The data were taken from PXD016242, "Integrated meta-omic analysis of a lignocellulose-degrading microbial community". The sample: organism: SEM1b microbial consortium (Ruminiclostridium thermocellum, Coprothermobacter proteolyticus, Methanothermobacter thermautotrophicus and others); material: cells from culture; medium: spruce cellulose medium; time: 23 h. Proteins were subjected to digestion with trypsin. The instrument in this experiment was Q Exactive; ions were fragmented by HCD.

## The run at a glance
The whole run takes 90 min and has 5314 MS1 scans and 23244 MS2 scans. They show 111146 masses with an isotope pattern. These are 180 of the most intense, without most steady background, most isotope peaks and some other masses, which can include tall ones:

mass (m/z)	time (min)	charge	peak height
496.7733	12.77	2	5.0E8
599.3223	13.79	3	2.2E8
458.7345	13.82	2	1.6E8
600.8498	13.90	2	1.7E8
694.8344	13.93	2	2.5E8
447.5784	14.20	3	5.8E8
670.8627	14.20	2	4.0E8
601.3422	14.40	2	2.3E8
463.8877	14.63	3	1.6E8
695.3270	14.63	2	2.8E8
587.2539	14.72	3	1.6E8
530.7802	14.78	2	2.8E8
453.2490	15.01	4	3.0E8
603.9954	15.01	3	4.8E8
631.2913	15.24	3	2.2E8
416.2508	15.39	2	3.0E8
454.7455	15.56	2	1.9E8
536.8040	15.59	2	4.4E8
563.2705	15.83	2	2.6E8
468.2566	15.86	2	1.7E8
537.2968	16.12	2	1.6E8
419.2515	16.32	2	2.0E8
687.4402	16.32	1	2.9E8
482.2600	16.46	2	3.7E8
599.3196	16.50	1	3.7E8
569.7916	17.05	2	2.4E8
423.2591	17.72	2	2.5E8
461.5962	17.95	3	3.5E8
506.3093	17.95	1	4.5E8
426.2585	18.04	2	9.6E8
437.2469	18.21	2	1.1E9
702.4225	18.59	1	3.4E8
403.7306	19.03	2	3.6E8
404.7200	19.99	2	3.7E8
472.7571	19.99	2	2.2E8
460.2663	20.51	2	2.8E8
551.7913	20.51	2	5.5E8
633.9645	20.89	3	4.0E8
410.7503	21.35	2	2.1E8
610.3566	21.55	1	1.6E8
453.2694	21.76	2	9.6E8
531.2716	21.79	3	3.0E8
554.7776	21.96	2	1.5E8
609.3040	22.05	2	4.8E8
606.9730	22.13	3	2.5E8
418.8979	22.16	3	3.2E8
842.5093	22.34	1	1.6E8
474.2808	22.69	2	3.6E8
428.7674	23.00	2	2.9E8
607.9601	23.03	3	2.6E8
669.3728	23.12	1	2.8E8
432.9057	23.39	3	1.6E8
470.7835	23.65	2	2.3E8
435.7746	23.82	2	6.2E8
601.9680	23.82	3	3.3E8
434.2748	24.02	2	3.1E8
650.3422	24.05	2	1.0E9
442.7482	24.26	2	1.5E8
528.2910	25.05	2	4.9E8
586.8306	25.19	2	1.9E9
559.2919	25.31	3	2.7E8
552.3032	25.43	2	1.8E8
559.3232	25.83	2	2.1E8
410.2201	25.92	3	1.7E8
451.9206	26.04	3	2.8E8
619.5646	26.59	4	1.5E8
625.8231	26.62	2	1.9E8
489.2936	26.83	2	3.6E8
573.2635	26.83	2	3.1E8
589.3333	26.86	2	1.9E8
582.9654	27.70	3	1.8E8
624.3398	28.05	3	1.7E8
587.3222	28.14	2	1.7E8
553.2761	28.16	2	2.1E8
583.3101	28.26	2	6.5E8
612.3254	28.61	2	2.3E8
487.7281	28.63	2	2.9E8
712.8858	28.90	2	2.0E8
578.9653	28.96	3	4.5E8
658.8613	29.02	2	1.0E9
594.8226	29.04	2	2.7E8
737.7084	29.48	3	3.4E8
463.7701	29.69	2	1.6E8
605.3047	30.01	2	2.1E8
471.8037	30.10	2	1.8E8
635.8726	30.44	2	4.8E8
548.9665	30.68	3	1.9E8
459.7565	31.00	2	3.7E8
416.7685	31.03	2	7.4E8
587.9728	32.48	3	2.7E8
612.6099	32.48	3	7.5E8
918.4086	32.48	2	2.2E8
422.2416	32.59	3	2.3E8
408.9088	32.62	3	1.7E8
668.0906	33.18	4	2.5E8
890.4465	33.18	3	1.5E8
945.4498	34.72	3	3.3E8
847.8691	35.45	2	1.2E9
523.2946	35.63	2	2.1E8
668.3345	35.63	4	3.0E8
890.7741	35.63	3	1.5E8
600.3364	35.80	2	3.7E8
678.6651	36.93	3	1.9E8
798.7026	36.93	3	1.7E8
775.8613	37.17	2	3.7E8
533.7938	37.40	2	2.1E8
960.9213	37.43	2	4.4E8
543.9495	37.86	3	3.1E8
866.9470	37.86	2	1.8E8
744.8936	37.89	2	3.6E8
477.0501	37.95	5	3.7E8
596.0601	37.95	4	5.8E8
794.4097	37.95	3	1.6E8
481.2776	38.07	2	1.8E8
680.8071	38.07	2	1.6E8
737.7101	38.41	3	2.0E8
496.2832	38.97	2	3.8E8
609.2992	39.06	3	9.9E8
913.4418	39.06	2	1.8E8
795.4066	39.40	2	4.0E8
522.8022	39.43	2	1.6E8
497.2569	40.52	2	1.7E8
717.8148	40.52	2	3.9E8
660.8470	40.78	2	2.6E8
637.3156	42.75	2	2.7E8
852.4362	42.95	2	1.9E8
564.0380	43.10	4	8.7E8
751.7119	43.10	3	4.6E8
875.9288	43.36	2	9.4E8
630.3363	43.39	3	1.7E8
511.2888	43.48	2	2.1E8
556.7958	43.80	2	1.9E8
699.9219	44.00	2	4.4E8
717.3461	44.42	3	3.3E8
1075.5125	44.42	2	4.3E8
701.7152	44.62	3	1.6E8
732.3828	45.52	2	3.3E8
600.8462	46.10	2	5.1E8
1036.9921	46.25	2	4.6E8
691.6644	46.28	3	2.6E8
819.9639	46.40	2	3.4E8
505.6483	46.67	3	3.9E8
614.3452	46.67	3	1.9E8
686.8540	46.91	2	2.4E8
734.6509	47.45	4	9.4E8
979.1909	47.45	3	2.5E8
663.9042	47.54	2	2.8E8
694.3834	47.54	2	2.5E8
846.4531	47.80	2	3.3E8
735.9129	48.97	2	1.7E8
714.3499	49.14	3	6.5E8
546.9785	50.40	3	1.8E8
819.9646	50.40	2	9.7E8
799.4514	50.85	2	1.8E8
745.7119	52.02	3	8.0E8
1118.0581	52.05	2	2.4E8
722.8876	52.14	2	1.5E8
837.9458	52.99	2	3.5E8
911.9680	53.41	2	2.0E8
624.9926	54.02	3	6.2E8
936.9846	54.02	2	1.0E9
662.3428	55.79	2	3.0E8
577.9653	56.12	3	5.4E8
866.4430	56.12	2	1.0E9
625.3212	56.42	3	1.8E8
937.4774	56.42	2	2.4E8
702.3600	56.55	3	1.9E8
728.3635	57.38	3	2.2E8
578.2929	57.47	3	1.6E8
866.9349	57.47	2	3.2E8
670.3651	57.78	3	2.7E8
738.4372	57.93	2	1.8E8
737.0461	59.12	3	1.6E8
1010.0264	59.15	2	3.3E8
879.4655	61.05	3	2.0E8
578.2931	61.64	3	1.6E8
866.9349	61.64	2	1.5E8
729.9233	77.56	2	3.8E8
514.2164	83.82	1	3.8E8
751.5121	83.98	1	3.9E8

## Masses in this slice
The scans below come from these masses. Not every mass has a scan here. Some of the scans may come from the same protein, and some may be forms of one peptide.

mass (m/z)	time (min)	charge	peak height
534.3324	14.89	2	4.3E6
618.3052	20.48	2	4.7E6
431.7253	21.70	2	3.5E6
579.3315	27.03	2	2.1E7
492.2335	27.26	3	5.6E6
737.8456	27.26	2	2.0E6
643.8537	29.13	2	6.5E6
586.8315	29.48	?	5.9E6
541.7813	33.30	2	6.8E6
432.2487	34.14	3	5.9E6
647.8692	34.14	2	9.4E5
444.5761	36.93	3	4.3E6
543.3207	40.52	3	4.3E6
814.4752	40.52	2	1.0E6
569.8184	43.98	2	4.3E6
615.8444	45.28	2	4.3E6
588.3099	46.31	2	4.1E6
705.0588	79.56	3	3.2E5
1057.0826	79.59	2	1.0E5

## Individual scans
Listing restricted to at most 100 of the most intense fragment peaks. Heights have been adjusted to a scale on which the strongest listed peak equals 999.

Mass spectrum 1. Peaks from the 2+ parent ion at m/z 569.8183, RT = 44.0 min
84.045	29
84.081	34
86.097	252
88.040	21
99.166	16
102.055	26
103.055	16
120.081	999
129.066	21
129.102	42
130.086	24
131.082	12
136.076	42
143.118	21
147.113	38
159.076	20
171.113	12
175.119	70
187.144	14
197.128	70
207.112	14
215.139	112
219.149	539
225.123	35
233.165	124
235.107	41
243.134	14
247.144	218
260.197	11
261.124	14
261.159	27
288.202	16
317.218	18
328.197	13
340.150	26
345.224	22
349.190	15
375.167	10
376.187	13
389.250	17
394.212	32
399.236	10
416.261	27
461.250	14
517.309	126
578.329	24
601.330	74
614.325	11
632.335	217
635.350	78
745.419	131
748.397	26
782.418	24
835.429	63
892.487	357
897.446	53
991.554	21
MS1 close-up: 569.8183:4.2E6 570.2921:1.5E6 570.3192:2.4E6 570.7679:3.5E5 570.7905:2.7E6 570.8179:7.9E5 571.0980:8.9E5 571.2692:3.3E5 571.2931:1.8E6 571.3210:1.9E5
ID: FVFIDTAGIR, probability 0.99
Source protein: GTPase Der (der, A3DE77, Acetivibrio thermocellus)
Peak identities: imm L/I at 86.097; imm D at 88.040; imm F at 120.081; internal AG at 129.066; internal GI-CO at 143.118; internal GI at 171.113; y1 at 175.119; a2 at 219.149; internal FI-CO at 233.165; b2 at 247.144; internal FI at 261.159; y2 at 288.202; y3-NH3 at 328.197; y3 at 345.224; internal FID at 376.187; b3 at 394.212; y4-NH3 at 399.236; y4 at 416.261; y5 at 517.309; y6-H2O at 614.325; y6 at 632.335; y7 at 745.419; y8 at 892.487; y9 at 991.554

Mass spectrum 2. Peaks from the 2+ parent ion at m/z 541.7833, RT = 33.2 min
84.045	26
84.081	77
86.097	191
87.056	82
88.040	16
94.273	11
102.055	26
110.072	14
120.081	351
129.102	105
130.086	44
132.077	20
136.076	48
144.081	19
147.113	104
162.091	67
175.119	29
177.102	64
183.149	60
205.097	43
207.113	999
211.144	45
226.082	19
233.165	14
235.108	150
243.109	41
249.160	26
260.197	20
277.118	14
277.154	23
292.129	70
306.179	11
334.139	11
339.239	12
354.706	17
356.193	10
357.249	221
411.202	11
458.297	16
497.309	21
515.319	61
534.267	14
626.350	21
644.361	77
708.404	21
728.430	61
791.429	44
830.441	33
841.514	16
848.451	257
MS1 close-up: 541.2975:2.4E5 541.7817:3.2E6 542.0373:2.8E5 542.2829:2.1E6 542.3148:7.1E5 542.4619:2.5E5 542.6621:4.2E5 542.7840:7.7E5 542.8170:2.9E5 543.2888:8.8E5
ID: SFGFEGTPIK, probability 0.99
Source protein: GTPase Der (der, A3DE77, Acetivibrio thermocellus)
Peak identities: imm E-H2O at 84.045; imm K-NH3 at 84.081; imm L/I at 86.097; imm E at 102.055; imm F at 120.081; y1-H2O at 129.102; y1-NH3 at 130.086; y1 at 147.113; internal FG-CO at 177.102; internal PI-CO at 183.149; internal FG at 205.097; a2 at 207.113; internal PI at 211.144; b2 at 235.108; y5-H2O²⁺ at 249.160; y2 at 260.197; internal FE at 277.118; b3 at 292.129; internal GFE at 334.139; y3-H2O at 339.239; y3 at 357.249; y4 at 458.297; y5-H2O at 497.309; y5 at 515.319; y6-H2O at 626.350; y6 at 644.361; y7 at 791.429; y8-H2O at 830.441; y8 at 848.451

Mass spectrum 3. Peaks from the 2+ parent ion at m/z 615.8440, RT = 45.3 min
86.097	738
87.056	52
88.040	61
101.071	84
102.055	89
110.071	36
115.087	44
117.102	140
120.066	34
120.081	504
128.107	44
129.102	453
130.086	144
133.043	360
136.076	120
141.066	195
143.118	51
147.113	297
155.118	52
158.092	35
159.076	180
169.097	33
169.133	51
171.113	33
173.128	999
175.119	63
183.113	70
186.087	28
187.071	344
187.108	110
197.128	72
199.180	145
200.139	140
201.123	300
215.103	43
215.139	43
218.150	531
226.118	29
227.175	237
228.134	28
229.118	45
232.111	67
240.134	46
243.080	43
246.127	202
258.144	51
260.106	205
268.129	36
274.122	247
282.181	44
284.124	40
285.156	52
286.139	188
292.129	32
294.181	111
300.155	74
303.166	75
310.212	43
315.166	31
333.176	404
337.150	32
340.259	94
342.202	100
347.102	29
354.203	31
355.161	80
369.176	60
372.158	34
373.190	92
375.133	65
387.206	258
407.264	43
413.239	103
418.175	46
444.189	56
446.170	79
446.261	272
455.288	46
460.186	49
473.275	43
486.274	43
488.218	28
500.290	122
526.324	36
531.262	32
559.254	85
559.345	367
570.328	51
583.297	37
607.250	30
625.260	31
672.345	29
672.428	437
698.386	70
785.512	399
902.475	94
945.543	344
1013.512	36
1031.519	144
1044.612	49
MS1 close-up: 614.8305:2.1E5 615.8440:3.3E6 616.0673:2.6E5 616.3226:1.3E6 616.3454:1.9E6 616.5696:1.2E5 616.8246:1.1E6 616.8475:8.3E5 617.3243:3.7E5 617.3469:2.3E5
ID: ADVC(+57.02)LILIDAK, probability 0.99
Source protein: GTPase Der (der, A3DE77, Acetivibrio thermocellus)
Peak identities: imm L/I at 86.097; imm D at 88.040; y1-H2O at 129.102; y1-NH3 at 130.086; imm C(cam) at 133.043; y1 at 147.113; a2 at 159.076; b2 at 187.071; internal DV-CO at 187.108; internal LI-CO at 199.180; y2-H2O at 200.139; y2-NH3 at 201.123; internal DV at 215.103; y2 at 218.150; internal LI at 227.175; internal ID at 229.118; internal VC(+57.02)-CO at 232.111; internal C(+57.02)L-CO at 246.127; a3 at 258.144; internal VC(+57.02) at 260.106; b3-H2O at 268.129; internal C(+57.02)L at 274.122; b3 at 286.139; internal IDA at 300.155; y3-H2O at 315.166; y3 at 333.176; internal LIL at 340.259; internal LID at 342.202; internal VC(+57.02)L at 373.190; internal DVC(+57.02) at 375.133; internal C(+57.02)LI at 387.206; internal LIDA at 413.239; a4 at 418.175; b4 at 446.170; y4 at 446.261; internal ILID at 455.288; y8²⁺ at 473.275; internal VC(+57.02)LI at 486.274; internal DVC(+57.02)L at 488.218; internal C(+57.02)LIL at 500.290; a5 at 531.262; b5 at 559.254; y5 at 559.345; y6 at 672.428; y7 at 785.512; y8 at 945.543; y9 at 1044.612

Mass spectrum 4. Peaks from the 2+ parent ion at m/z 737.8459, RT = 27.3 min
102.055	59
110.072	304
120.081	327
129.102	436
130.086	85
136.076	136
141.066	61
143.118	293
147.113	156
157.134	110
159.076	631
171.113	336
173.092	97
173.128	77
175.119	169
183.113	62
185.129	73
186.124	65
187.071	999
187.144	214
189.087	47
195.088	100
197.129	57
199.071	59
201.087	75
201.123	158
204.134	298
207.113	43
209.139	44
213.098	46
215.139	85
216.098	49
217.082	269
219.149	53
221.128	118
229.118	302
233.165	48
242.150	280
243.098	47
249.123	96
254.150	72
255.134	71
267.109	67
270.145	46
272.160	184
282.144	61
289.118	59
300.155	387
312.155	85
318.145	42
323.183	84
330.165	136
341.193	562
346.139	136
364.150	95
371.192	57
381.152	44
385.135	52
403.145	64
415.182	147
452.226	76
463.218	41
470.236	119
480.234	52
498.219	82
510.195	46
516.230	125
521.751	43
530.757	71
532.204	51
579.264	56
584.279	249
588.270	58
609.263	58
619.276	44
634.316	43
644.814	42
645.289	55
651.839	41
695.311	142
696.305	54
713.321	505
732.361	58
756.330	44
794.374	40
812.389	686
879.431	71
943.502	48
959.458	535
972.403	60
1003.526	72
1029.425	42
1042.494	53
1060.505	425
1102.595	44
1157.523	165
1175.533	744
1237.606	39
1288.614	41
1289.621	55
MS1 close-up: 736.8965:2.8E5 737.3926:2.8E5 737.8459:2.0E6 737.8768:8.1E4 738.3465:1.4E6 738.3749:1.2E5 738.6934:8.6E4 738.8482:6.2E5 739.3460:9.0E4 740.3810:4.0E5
ID: DAIDTFVENEHGK, probability 0.99
Source protein: GTPase Der (der, A3DE77, Acetivibrio thermocellus)
Peak identities: imm E at 102.055; imm H at 110.072; imm F at 120.081; y1-H2O at 129.102; y1-NH3 at 130.086; y1 at 147.113; internal AI-CO at 157.134; a2 at 159.076; internal AI at 185.129; y2-H2O at 186.124; b2 at 187.071; internal DT-CO at 189.087; internal HG at 195.088; internal DT-H2O at 199.071; internal ID-CO at 201.123; y2 at 204.134; internal DT at 217.082; internal TF-CO at 221.128; internal ID at 229.118; internal TF at 249.123; internal EH at 267.109; a3 at 272.160; b3-H2O at 282.144; b3 at 300.155; internal IDT-H2O at 312.155; y3-H2O at 323.183; internal IDT at 330.165; y3 at 341.193; internal DTF-H2O at 346.139; internal DTF at 364.150; internal NEH at 381.152; b4 at 415.182; y4-H2O at 452.226; internal DTFV at 463.218; y4 at 470.236; y8²⁺ at 480.234; b5-H2O at 498.219; internal ENEH at 510.195; b5 at 516.230; y9-H2O²⁺ at 521.751; y9²⁺ at 530.757; y10-H2O²⁺ at 579.264; y5 at 584.279; y10²⁺ at 588.270; y11²⁺ at 644.814; b6-H2O at 645.289; y6-H2O at 695.311; y6 at 713.321; y7-H2O at 794.374; y7 at 812.389; y8 at 959.458; y9-H2O at 1042.494; y9 at 1060.505; y10-H2O at 1157.523; y10 at 1175.533; y11 at 1288.614; y11 13C at 1289.621

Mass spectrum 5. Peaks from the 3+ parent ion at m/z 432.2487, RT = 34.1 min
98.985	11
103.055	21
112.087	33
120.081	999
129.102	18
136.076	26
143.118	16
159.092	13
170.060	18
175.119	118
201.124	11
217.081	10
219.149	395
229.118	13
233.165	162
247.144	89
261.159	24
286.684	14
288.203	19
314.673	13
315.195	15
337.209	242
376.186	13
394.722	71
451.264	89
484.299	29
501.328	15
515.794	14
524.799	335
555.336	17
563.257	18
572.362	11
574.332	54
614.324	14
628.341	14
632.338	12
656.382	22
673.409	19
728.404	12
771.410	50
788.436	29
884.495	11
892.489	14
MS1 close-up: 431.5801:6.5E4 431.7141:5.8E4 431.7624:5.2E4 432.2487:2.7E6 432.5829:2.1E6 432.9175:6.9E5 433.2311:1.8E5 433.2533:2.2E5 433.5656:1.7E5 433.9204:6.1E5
Relative to scan 1, the neutral mass is about 156.10 Da heavier. Recurring here: that scan's b2 and y1. Moved by the same mass: that scan's y3 to 501.328 (y4 here), y4 to 572.362 (y5 here), y5 to 673.409 (y6 here), y6 to 788.436 (y7 here).
ID: FVFIDTAGIRR, probability 0.99
Source protein: GTPase Der (der, A3DE77, Acetivibrio thermocellus)
Peak identities: imm R-NH3 at 112.087; imm F at 120.081; y1 at 175.119; internal ID-CO at 201.124; internal DT at 217.081; a2 at 219.149; internal ID at 229.118; internal FI-CO at 233.165; b2 at 247.144; internal FI at 261.159; y5²⁺ at 286.684; y6²⁺ at 337.209; internal FID at 376.186; y7²⁺ at 394.722; y8²⁺ at 451.264; y4-NH3 at 484.299; y4 at 501.328; y9-H2O²⁺ at 515.794; y9²⁺ at 524.799; y5-NH3 at 555.336; y5 at 572.362; y10²⁺ at 574.332; y6-NH3 at 656.382; y6 at 673.409; y7-NH3 at 771.410; y7 at 788.436; y8-NH3 at 884.495

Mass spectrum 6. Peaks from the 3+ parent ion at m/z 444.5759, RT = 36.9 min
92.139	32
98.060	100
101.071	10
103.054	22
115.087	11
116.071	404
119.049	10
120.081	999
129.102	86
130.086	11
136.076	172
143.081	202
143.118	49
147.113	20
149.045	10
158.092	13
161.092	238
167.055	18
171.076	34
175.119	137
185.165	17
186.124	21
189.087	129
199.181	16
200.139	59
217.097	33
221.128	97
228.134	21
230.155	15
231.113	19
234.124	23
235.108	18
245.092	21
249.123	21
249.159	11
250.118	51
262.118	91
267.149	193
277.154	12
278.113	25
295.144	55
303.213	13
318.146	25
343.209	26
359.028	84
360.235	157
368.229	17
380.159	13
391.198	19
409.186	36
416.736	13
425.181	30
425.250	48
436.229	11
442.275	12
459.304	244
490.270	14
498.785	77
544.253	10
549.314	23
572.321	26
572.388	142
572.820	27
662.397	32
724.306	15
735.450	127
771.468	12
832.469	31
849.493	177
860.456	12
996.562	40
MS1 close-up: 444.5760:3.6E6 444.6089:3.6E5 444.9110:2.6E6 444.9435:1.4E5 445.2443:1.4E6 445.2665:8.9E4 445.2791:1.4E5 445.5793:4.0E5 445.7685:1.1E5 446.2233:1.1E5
ID: STFFNYLVGKR, probability 0.99
Source protein: GTPase Der (der, A3DE77, Acetivibrio thermocellus)
Peak identities: imm F at 120.081; imm Y at 136.076; y1-NH3 at 158.092; a2 at 161.092; b2-H2O at 171.076; y1 at 175.119; internal GK at 186.124; b2 at 189.087; internal TF-CO at 221.128; y4²⁺ at 230.155; internal TF-H2O at 231.113; internal FN-CO at 234.124; internal TF at 249.123; internal YL-CO at 249.159; internal NY-CO at 250.118; internal FN at 262.118; internal FF-CO at 267.149; internal YL at 277.154; internal NY at 278.113; internal FF at 295.144; y2 at 303.213; b3-H2O at 318.146; y3-NH3 at 343.209; y3 at 360.235; y6²⁺ at 368.229; internal NYL at 391.198; internal FFN at 409.186; y7-NH3²⁺ at 416.736; internal FNY at 425.181; y7²⁺ at 425.250; y4-NH3 at 442.275; y4 at 459.304; y8-NH3²⁺ at 490.270; y8²⁺ at 498.785; y9²⁺ at 572.321; y5 at 572.388; y9²⁺ 13C at 572.820; y6 at 735.450; y7-NH3 at 832.469; y7 at 849.493; y8 at 996.562

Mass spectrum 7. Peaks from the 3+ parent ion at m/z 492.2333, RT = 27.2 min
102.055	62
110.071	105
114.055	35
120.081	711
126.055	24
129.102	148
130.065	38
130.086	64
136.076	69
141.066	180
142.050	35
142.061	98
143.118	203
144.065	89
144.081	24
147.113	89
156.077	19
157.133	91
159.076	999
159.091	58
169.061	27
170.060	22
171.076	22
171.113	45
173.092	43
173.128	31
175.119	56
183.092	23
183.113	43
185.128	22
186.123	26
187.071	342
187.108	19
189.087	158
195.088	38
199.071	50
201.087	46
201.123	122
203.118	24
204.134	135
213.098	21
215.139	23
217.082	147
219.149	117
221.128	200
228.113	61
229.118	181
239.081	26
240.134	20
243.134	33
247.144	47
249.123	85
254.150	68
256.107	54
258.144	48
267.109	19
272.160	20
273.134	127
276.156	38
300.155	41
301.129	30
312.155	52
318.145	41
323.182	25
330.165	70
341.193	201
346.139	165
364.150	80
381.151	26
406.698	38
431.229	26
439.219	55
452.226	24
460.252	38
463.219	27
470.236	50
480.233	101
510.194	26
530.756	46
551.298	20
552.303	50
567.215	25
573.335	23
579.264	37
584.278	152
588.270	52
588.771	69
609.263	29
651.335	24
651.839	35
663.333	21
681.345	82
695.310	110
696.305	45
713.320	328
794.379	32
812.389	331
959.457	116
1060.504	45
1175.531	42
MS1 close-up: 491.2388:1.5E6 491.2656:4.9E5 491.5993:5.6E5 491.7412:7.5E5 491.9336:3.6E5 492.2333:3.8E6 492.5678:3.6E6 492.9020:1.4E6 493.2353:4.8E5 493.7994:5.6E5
Same neutral mass as scan 4, in a different charge state and at about the same time. Shared peaks include scan 4's y6, y7, y8, y8²⁺, y9, y9²⁺, y10 and y10²⁺.
ID: DAIDTFVENEHGK, probability 0.99
Source protein: GTPase Der (der, A3DE77, Acetivibrio thermocellus)
Peak identities: imm E at 102.055; imm H at 110.071; imm F at 120.081; y1-H2O at 129.102; y1-NH3 at 130.086; y1 at 147.113; internal AI-CO at 157.133; a2 at 159.076; b2-H2O at 169.061; internal AI at 185.128; y2-H2O at 186.123; b2 at 187.071; y2-NH3 at 187.108; internal DT-CO at 189.087; internal HG at 195.088; internal DT-H2O at 199.071; internal ID-CO at 201.123; y2 at 204.134; internal DT at 217.082; internal FV-CO at 219.149; internal TF-CO at 221.128; internal ID at 229.118; internal FV at 247.144; internal TF at 249.123; internal EH at 267.109; a3 at 272.160; b3 at 300.155; internal IDT-H2O at 312.155; y3-H2O at 323.182; internal IDT at 330.165; y3 at 341.193; internal DTF-H2O at 346.139; internal DTF at 364.150; internal NEH at 381.151; y7²⁺ at 406.698; y4-H2O at 452.226; internal DTFV at 463.219; y4 at 470.236; y8²⁺ at 480.233; internal ENEH at 510.194; y9²⁺ at 530.756; y10-H2O²⁺ at 579.264; y5 at 584.278; y10²⁺ at 588.270; y10²⁺ 13C at 588.771; y6-H2O at 695.310; y6 at 713.320; y7-H2O at 794.379; y7 at 812.389; y8 at 959.457; y9 at 1060.504; y10 at 1175.531

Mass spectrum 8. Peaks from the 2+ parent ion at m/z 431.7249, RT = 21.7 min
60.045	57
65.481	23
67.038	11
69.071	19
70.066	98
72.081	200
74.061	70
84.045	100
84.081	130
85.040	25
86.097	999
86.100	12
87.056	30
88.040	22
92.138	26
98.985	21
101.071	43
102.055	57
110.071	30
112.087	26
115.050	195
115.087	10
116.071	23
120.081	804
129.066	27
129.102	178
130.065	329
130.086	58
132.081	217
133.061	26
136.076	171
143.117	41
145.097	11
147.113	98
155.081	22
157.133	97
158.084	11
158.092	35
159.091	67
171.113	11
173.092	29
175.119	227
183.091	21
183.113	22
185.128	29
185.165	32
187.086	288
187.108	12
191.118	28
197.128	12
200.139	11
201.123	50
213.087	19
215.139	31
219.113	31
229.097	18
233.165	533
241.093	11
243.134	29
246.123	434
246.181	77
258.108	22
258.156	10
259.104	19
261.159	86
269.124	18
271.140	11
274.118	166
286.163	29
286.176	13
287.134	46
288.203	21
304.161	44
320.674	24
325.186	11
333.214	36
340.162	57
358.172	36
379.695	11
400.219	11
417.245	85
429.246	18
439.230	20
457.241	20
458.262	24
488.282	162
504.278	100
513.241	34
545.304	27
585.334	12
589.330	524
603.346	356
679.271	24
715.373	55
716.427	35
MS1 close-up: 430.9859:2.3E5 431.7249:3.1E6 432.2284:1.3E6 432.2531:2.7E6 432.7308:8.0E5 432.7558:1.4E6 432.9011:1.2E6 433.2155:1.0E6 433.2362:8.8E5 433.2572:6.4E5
ID: SWTAIER, probability 0.95
Source protein: GTPase Der (der, A3DE77, Acetivibrio thermocellus)
Peak identities: a1 at 60.045; imm T at 74.061; imm E-H2O at 84.045; imm L/I at 86.097; imm E at 102.055; imm R-NH3 at 112.087; y1-NH3 at 158.092; imm W at 159.091; y1 at 175.119; a2 at 246.123; b2 at 274.118; y5-H2O²⁺ at 286.163; internal TAI at 286.176; y2-NH3 at 287.134; y2 at 304.161; y6-NH3²⁺ at 379.695; y3-NH3 at 400.219; y3 at 417.245; y4 at 488.282; y5 at 589.330

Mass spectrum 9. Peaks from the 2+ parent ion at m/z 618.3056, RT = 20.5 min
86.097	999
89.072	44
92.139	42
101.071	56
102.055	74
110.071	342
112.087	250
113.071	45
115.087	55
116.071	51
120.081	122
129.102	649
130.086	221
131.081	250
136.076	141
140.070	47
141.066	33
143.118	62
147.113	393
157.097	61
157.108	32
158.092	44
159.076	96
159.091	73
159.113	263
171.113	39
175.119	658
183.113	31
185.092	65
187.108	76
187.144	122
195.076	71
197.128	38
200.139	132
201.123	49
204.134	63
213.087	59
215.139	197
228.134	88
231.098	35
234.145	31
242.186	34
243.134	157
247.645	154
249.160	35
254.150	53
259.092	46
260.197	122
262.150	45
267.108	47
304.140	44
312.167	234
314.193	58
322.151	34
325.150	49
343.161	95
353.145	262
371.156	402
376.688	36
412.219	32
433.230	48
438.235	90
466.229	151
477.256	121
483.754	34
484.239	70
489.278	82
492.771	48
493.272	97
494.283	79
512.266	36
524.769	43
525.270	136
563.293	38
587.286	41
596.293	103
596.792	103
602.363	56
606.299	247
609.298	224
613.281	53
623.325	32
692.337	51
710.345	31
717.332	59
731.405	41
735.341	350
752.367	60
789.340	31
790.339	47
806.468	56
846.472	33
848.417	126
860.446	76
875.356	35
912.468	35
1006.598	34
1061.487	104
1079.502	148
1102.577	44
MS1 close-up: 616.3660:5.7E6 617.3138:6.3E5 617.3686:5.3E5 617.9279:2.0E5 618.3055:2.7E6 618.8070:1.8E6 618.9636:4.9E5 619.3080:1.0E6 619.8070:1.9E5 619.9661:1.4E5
ID: (-17.03)-QTGTLEEYRR, probability 0.99
Source protein: GTPase Der (der, A3DE77, Acetivibrio thermocellus)
Peak identities: imm L/I at 86.097; imm Q at 101.071; imm E at 102.055; imm R-NH3 at 112.087; imm Y at 136.076; y1-H2O at 157.108; y1-NH3 at 158.092; y1 at 175.119; a2 at 185.092; b2-H2O at 195.076; b2 at 213.087; y2-NH3 at 314.193; a4 at 343.161; b4-H2O at 353.145; b4 at 371.156; y5²⁺ at 376.688; y6²⁺ at 433.230; b5-H2O at 466.229; y3-NH3 at 477.256; y7²⁺ at 483.754; b5 at 484.239; y3 at 494.283; y8²⁺ at 512.266; y4-NH3 at 606.299; prec-H2O²⁺ at 609.298; b6 at 613.281; y4 at 623.325; y5-NH3 at 735.341; y5 at 752.367; y6-NH3 at 848.417; b9 at 1061.487

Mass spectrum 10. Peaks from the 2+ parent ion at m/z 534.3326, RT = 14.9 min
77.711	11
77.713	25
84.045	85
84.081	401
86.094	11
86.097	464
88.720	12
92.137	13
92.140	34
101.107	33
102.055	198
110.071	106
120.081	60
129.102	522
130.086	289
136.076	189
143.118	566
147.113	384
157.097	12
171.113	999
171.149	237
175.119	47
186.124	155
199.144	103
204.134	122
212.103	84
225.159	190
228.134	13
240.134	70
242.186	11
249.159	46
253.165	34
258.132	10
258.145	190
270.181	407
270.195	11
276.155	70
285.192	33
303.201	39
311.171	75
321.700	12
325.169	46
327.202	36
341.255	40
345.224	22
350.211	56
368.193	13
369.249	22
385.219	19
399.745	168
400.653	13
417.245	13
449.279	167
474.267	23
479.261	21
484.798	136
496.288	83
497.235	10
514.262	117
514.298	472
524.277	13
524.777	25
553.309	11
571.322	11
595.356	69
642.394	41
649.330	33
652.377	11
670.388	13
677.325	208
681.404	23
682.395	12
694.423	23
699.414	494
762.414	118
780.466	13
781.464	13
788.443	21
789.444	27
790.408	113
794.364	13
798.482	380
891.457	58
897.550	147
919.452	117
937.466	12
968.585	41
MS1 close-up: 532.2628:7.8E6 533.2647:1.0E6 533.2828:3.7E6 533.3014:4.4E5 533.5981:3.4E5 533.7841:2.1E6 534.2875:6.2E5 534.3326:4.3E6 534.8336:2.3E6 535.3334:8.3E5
ID: VAVVGKPNVGK, probability 0.99
Source protein: GTPase Der (der, A3DE77, Acetivibrio thermocellus)
Peak identities: imm K-NH3 at 84.081; imm K at 101.107; y1-H2O at 129.102; y1-NH3 at 130.086; a2 at 143.118; y1 at 147.113; internal VG at 157.097; b2 at 171.113; internal VV-CO at 171.149; y2-H2O at 186.124; internal VV at 199.144; y2 at 204.134; internal PN at 212.103; a3 at 242.186; b3 at 270.181; y3-H2O at 285.192; y3 at 303.201; internal PNV at 311.171; y6²⁺ at 321.700; internal AVVG at 327.202; a4 at 341.255; y7²⁺ at 350.211; internal PNVG at 368.193; b4 at 369.249; y8²⁺ at 399.745; y4 at 417.245; y9²⁺ at 449.279; y10²⁺ at 484.798; y5 at 514.298; y6 at 642.394; y7 at 699.414; y8 at 798.482; y9 at 897.550; y10 at 968.585

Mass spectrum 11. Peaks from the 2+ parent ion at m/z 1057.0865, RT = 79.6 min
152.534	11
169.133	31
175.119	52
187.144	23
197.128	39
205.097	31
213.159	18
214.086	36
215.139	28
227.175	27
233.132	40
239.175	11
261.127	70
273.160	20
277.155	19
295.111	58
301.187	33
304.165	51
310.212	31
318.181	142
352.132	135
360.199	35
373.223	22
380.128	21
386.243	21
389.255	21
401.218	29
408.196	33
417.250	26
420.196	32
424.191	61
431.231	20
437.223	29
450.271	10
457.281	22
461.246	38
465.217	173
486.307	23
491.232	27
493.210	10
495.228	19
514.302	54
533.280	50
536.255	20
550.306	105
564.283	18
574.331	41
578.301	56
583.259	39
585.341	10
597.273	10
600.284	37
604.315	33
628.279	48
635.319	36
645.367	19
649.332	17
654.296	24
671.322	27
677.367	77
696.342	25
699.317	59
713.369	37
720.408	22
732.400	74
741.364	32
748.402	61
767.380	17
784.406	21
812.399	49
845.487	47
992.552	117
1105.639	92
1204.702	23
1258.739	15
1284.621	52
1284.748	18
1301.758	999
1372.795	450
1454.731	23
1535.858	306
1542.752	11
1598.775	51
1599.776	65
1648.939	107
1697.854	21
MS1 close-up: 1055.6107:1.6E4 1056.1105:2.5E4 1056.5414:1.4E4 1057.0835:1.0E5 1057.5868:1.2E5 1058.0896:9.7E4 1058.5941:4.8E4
ID: LGFM(+15.99)LYAPVIFISALTGQR, probability 0.99
Source protein: GTPase Der (der, A3DE77, Acetivibrio thermocellus)
Peak identities: internal PV-CO at 169.133; y1 at 175.119; internal LT-CO at 187.144; internal PV at 197.128; internal GF at 205.097; internal VI at 213.159; internal LT at 215.139; internal M(+15.99)L-CO at 233.132; internal M(+15.99)L at 261.127; internal LY at 277.155; internal FM(+15.99) at 295.111; internal PVI at 310.212; b3 at 318.181; internal GFM(+15.99) at 352.132; y3 at 360.199; b4-CH4SO at 401.218; internal FM(+15.99)L at 408.196; internal M(+15.99)LY at 424.191; internal YAPV at 431.231; a4 at 437.223; internal PVIF at 457.281; y4 at 461.246; b4 at 465.217; internal M(+15.99)LYA at 495.228; b5-CH4SO at 514.302; a5 at 550.306; y5 at 574.331; b5 at 578.301; y6 at 645.367; b6-CH4SO at 677.367; a6 at 713.369; y7 at 732.400; b6 at 741.364; b7-CH4SO at 748.402; a7 at 784.406; b7 at 812.399; y8 at 845.487; y9 at 992.552; y10 at 1105.639; y11 at 1204.702; y12 at 1301.758; y13 at 1372.795; y14 at 1535.858; y15 at 1648.939

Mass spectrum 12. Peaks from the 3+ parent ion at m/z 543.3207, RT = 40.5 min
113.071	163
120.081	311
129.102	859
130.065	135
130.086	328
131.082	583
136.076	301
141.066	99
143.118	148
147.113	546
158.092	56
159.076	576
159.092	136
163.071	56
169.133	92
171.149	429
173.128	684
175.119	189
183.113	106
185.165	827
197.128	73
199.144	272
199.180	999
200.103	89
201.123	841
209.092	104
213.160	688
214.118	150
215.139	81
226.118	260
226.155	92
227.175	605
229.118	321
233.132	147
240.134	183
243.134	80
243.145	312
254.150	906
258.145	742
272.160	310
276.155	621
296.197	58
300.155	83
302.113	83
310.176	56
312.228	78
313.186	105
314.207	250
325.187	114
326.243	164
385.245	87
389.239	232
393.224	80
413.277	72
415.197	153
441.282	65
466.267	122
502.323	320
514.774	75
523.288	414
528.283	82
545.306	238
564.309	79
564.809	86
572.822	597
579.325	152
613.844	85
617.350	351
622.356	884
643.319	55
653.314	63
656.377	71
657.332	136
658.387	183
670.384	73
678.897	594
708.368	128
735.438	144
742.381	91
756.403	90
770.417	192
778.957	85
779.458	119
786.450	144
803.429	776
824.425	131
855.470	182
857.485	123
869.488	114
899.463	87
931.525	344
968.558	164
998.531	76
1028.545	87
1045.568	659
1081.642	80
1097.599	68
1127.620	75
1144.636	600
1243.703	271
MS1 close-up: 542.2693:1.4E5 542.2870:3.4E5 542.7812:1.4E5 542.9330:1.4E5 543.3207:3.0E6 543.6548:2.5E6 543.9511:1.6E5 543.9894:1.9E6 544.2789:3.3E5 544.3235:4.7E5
ID: ASIIVVNKWDLIEK, probability 0.99
Source protein: GTPase Der (der, A3DE77, Acetivibrio thermocellus)
Peak identities: y1-H2O at 129.102; y1-NH3 at 130.086; a2 at 131.082; b2-H2O at 141.066; y1 at 147.113; b2 at 159.076; imm W at 159.092; internal VV-CO at 171.149; internal SI-CO at 173.128; internal SI-H2O at 183.113; internal IV-CO at 185.165; internal VV at 199.144; internal II-CO at 199.180; internal SI at 201.123; internal IV at 213.160; internal VN at 214.118; internal IE-CO at 215.139; internal II at 227.175; internal DL at 229.118; internal IE at 243.134; internal NK at 243.145; b3-H2O at 254.150; y2-H2O at 258.145; b3 at 272.160; y2 at 276.155; internal SII-H2O at 296.197; internal WD at 302.113; internal IVV at 312.228; internal VVN at 313.186; internal SII at 314.207; internal IIV at 326.243; b4 at 385.245; y3 at 389.239; internal SIIV at 413.277; internal WDL at 415.197; internal VVNK at 441.282; y7²⁺ at 466.267; y4 at 502.323; y8-NH3²⁺ at 514.774; y8²⁺ at 523.288; internal WDLI at 528.283; y9-NH3²⁺ at 564.309; y9-NH3²⁺ 13C at 564.809; y9²⁺ at 572.822; y10-NH3²⁺ at 613.844; y5 at 617.350; y10²⁺ at 622.356; y11-NH3²⁺ at 670.384; y11²⁺ at 678.897; y12²⁺ at 735.438; y13²⁺ at 778.957; y13²⁺ 13C at 779.458; y6 at 803.429; y7 at 931.525; y8-NH3 at 1028.545; y8 at 1045.568; y9-NH3 at 1127.620; y9 at 1144.636; y10 at 1243.703

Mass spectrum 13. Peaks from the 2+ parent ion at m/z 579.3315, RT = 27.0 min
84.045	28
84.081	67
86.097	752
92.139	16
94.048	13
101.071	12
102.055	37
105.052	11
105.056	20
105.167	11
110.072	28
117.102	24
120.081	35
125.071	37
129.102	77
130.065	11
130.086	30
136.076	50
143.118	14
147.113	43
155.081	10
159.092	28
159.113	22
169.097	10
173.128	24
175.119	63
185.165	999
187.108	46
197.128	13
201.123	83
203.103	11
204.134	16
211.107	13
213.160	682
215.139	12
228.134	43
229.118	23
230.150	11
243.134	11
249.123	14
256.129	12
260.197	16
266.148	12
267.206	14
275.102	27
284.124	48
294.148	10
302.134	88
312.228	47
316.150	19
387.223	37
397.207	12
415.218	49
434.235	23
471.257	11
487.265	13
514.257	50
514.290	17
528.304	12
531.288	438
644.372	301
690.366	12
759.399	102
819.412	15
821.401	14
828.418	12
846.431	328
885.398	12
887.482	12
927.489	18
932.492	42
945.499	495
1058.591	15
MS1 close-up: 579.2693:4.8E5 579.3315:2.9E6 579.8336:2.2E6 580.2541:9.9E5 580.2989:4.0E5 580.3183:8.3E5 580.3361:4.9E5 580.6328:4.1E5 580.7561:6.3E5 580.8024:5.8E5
ID: VIVSDIPGTTR, probability 0.99
Source protein: GTPase Der (der, A3DE77, Acetivibrio thermocellus)
Peak identities: imm L/I at 86.097; internal PG at 155.081; internal VS-CO at 159.113; internal VS-H2O at 169.097; y1 at 175.119; a2 at 185.165; internal VS at 187.108; internal DI-CO at 201.123; internal TT at 203.103; b2 at 213.160; internal DI at 229.118; internal PGT at 256.129; y5²⁺ at 266.148; internal VSD-H2O at 284.124; internal VSD at 302.134; b3 at 312.228; internal SDI at 316.150; internal IVSD at 415.218; y4 at 434.235; y5-NH3 at 514.257; b5 at 514.290; y5 at 531.288; y6 at 644.372; y7 at 759.399; y8-H2O at 828.418; y8 at 846.431; y9-H2O at 927.489; y9 at 945.499; y10 at 1058.591

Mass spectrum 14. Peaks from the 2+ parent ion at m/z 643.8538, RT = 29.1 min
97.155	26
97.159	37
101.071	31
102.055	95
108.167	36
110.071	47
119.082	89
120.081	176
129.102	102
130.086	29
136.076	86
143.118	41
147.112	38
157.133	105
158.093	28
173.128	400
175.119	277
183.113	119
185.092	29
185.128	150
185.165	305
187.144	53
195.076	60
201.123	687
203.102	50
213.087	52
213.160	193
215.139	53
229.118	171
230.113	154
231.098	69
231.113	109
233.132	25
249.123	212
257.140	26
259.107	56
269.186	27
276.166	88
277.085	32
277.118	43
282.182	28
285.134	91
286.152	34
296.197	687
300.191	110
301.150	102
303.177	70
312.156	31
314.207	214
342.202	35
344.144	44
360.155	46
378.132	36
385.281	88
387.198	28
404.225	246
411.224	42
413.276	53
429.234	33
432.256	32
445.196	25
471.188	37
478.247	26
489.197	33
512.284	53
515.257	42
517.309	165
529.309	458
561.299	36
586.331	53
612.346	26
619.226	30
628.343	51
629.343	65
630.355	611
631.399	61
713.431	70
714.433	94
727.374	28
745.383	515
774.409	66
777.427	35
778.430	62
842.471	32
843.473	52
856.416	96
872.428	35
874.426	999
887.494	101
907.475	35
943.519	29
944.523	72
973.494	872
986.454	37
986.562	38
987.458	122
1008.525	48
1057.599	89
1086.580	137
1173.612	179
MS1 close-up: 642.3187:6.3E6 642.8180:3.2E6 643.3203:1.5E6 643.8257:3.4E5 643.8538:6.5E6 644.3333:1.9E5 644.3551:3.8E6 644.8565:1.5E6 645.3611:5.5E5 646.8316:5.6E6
ID: ISIVEDTPGVTR, probability 0.99
Source protein: GTPase Der (der, A3DE77, Acetivibrio thermocellus)
Peak identities: imm E at 102.055; y1-NH3 at 158.093; a2 at 173.128; y1 at 175.119; b2-H2O at 183.113; internal IV-CO at 185.165; b2 at 201.123; internal IV at 213.160; internal VE at 229.118; y2 at 276.166; internal SIV-H2O at 282.182; b3-H2O at 296.197; internal SIV at 300.191; b3 at 314.207; internal IVE at 342.202; internal VED at 344.144; a4 at 385.281; b4 at 413.276; internal SIVE at 429.234; y4 at 432.256; internal VEDT at 445.196; y9-H2O²⁺ at 478.247; y5-NH3 at 512.284; y5 at 529.309; y6-H2O at 612.346; y6 at 630.355; y7-H2O at 727.374; y7 at 745.383; y8-H2O at 856.416; y8 at 874.426; y9 at 973.494; y10 at 1086.580; y11 at 1173.612

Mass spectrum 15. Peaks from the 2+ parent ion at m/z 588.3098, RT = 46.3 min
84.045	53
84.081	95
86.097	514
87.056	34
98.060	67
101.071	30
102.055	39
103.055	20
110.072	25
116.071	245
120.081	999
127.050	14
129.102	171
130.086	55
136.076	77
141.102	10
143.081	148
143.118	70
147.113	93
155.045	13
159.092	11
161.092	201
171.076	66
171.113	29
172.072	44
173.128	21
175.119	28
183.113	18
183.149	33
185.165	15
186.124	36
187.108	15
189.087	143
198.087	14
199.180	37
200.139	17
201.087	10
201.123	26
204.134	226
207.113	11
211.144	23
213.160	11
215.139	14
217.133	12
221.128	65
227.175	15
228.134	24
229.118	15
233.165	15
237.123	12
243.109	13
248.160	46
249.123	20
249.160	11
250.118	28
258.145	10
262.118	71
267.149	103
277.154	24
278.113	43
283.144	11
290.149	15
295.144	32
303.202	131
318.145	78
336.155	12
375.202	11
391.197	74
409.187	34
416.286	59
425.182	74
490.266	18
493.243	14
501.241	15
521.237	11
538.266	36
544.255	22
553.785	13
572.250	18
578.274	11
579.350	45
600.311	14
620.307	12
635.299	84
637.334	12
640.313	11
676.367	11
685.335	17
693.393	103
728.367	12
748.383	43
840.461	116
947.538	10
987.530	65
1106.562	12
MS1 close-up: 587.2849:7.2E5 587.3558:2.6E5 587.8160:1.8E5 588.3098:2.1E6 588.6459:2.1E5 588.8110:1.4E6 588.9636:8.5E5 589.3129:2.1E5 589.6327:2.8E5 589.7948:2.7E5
Relative to scan 6, this peptide measures about 156.10 Da lighter. Recurring here: scan 6's b2. Shifted by that mass: that scan's y2 to 147.113 (y1 here), y3 to 204.134 (y2 here), y4 to 303.202 (y3 here), y5 to 416.286 (y4 here), y6 to 579.350 (y5 here).
ID: STFFNYLVGK, probability 0.99
Source protein: GTPase Der (der, A3DE77, Acetivibrio thermocellus)
Peak identities: imm K-NH3 at 84.081; imm L/I at 86.097; imm N at 87.056; imm F at 120.081; y1-H2O at 129.102; y1-NH3 at 130.086; imm Y at 136.076; y1 at 147.113; a2 at 161.092; b2-H2O at 171.076; internal LV-CO at 185.165; y2-H2O at 186.124; y2-NH3 at 187.108; b2 at 189.087; y2 at 204.134; internal LV at 213.160; internal TF-CO at 221.128; internal TF at 249.123; internal YL-CO at 249.160; internal NY-CO at 250.118; internal FN at 262.118; internal FF-CO at 267.149; internal YL at 277.154; internal NY at 278.113; internal FF at 295.144; y3 at 303.202; b3-H2O at 318.145; b3 at 336.155; internal NYL at 391.197; internal FFN at 409.187; y4 at 416.286; internal FNY at 425.182; internal NYLV at 490.266; internal FNYL at 538.266; internal FFNY at 572.250; y5 at 579.350; y6-NH3 at 676.367; y6 at 693.393; y7 at 840.461; y8 at 987.530

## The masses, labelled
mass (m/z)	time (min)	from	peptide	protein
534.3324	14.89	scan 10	VAVVGKPNVGK	der
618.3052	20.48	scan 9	(-17.03)-QTGTLEEYRR	der
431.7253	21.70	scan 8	SWTAIER	der
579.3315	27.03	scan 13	VIVSDIPGTTR	der
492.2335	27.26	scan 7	DAIDTFVENEHGK	der
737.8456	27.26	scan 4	DAIDTFVENEHGK	der
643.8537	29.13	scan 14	ISIVEDTPGVTR	der
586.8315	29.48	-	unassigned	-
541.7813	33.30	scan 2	SFGFEGTPIK	der
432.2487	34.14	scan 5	FVFIDTAGIRR	der
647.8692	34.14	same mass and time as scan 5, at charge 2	FVFIDTAGIRR	der
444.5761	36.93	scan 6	STFFNYLVGKR	der
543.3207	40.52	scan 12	ASIIVVNKWDLIEK	der
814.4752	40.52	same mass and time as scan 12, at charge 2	ASIIVVNKWDLIEK	der
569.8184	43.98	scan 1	FVFIDTAGIR	der
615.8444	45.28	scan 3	ADVC(+57.02)LILIDAK	der
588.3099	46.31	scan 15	STFFNYLVGK	der
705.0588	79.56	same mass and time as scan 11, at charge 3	LGFM(+15.99)LYAPVIFISALTGQR	der
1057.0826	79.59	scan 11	LGFM(+15.99)LYAPVIFISALTGQR	der

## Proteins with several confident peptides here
- Scans 1, 2, 3, 4, 5, 6, 7, 8, 9, 10, 11, 12, 13, 14 and 15: 14 peptides of GTPase Der (der, A3DE77, Acetivibrio thermocellus). These scans cover residues 17-39, 180-190, 203-237, 253-270, 290-313, 319-337 and 422-431 of its 440 residues.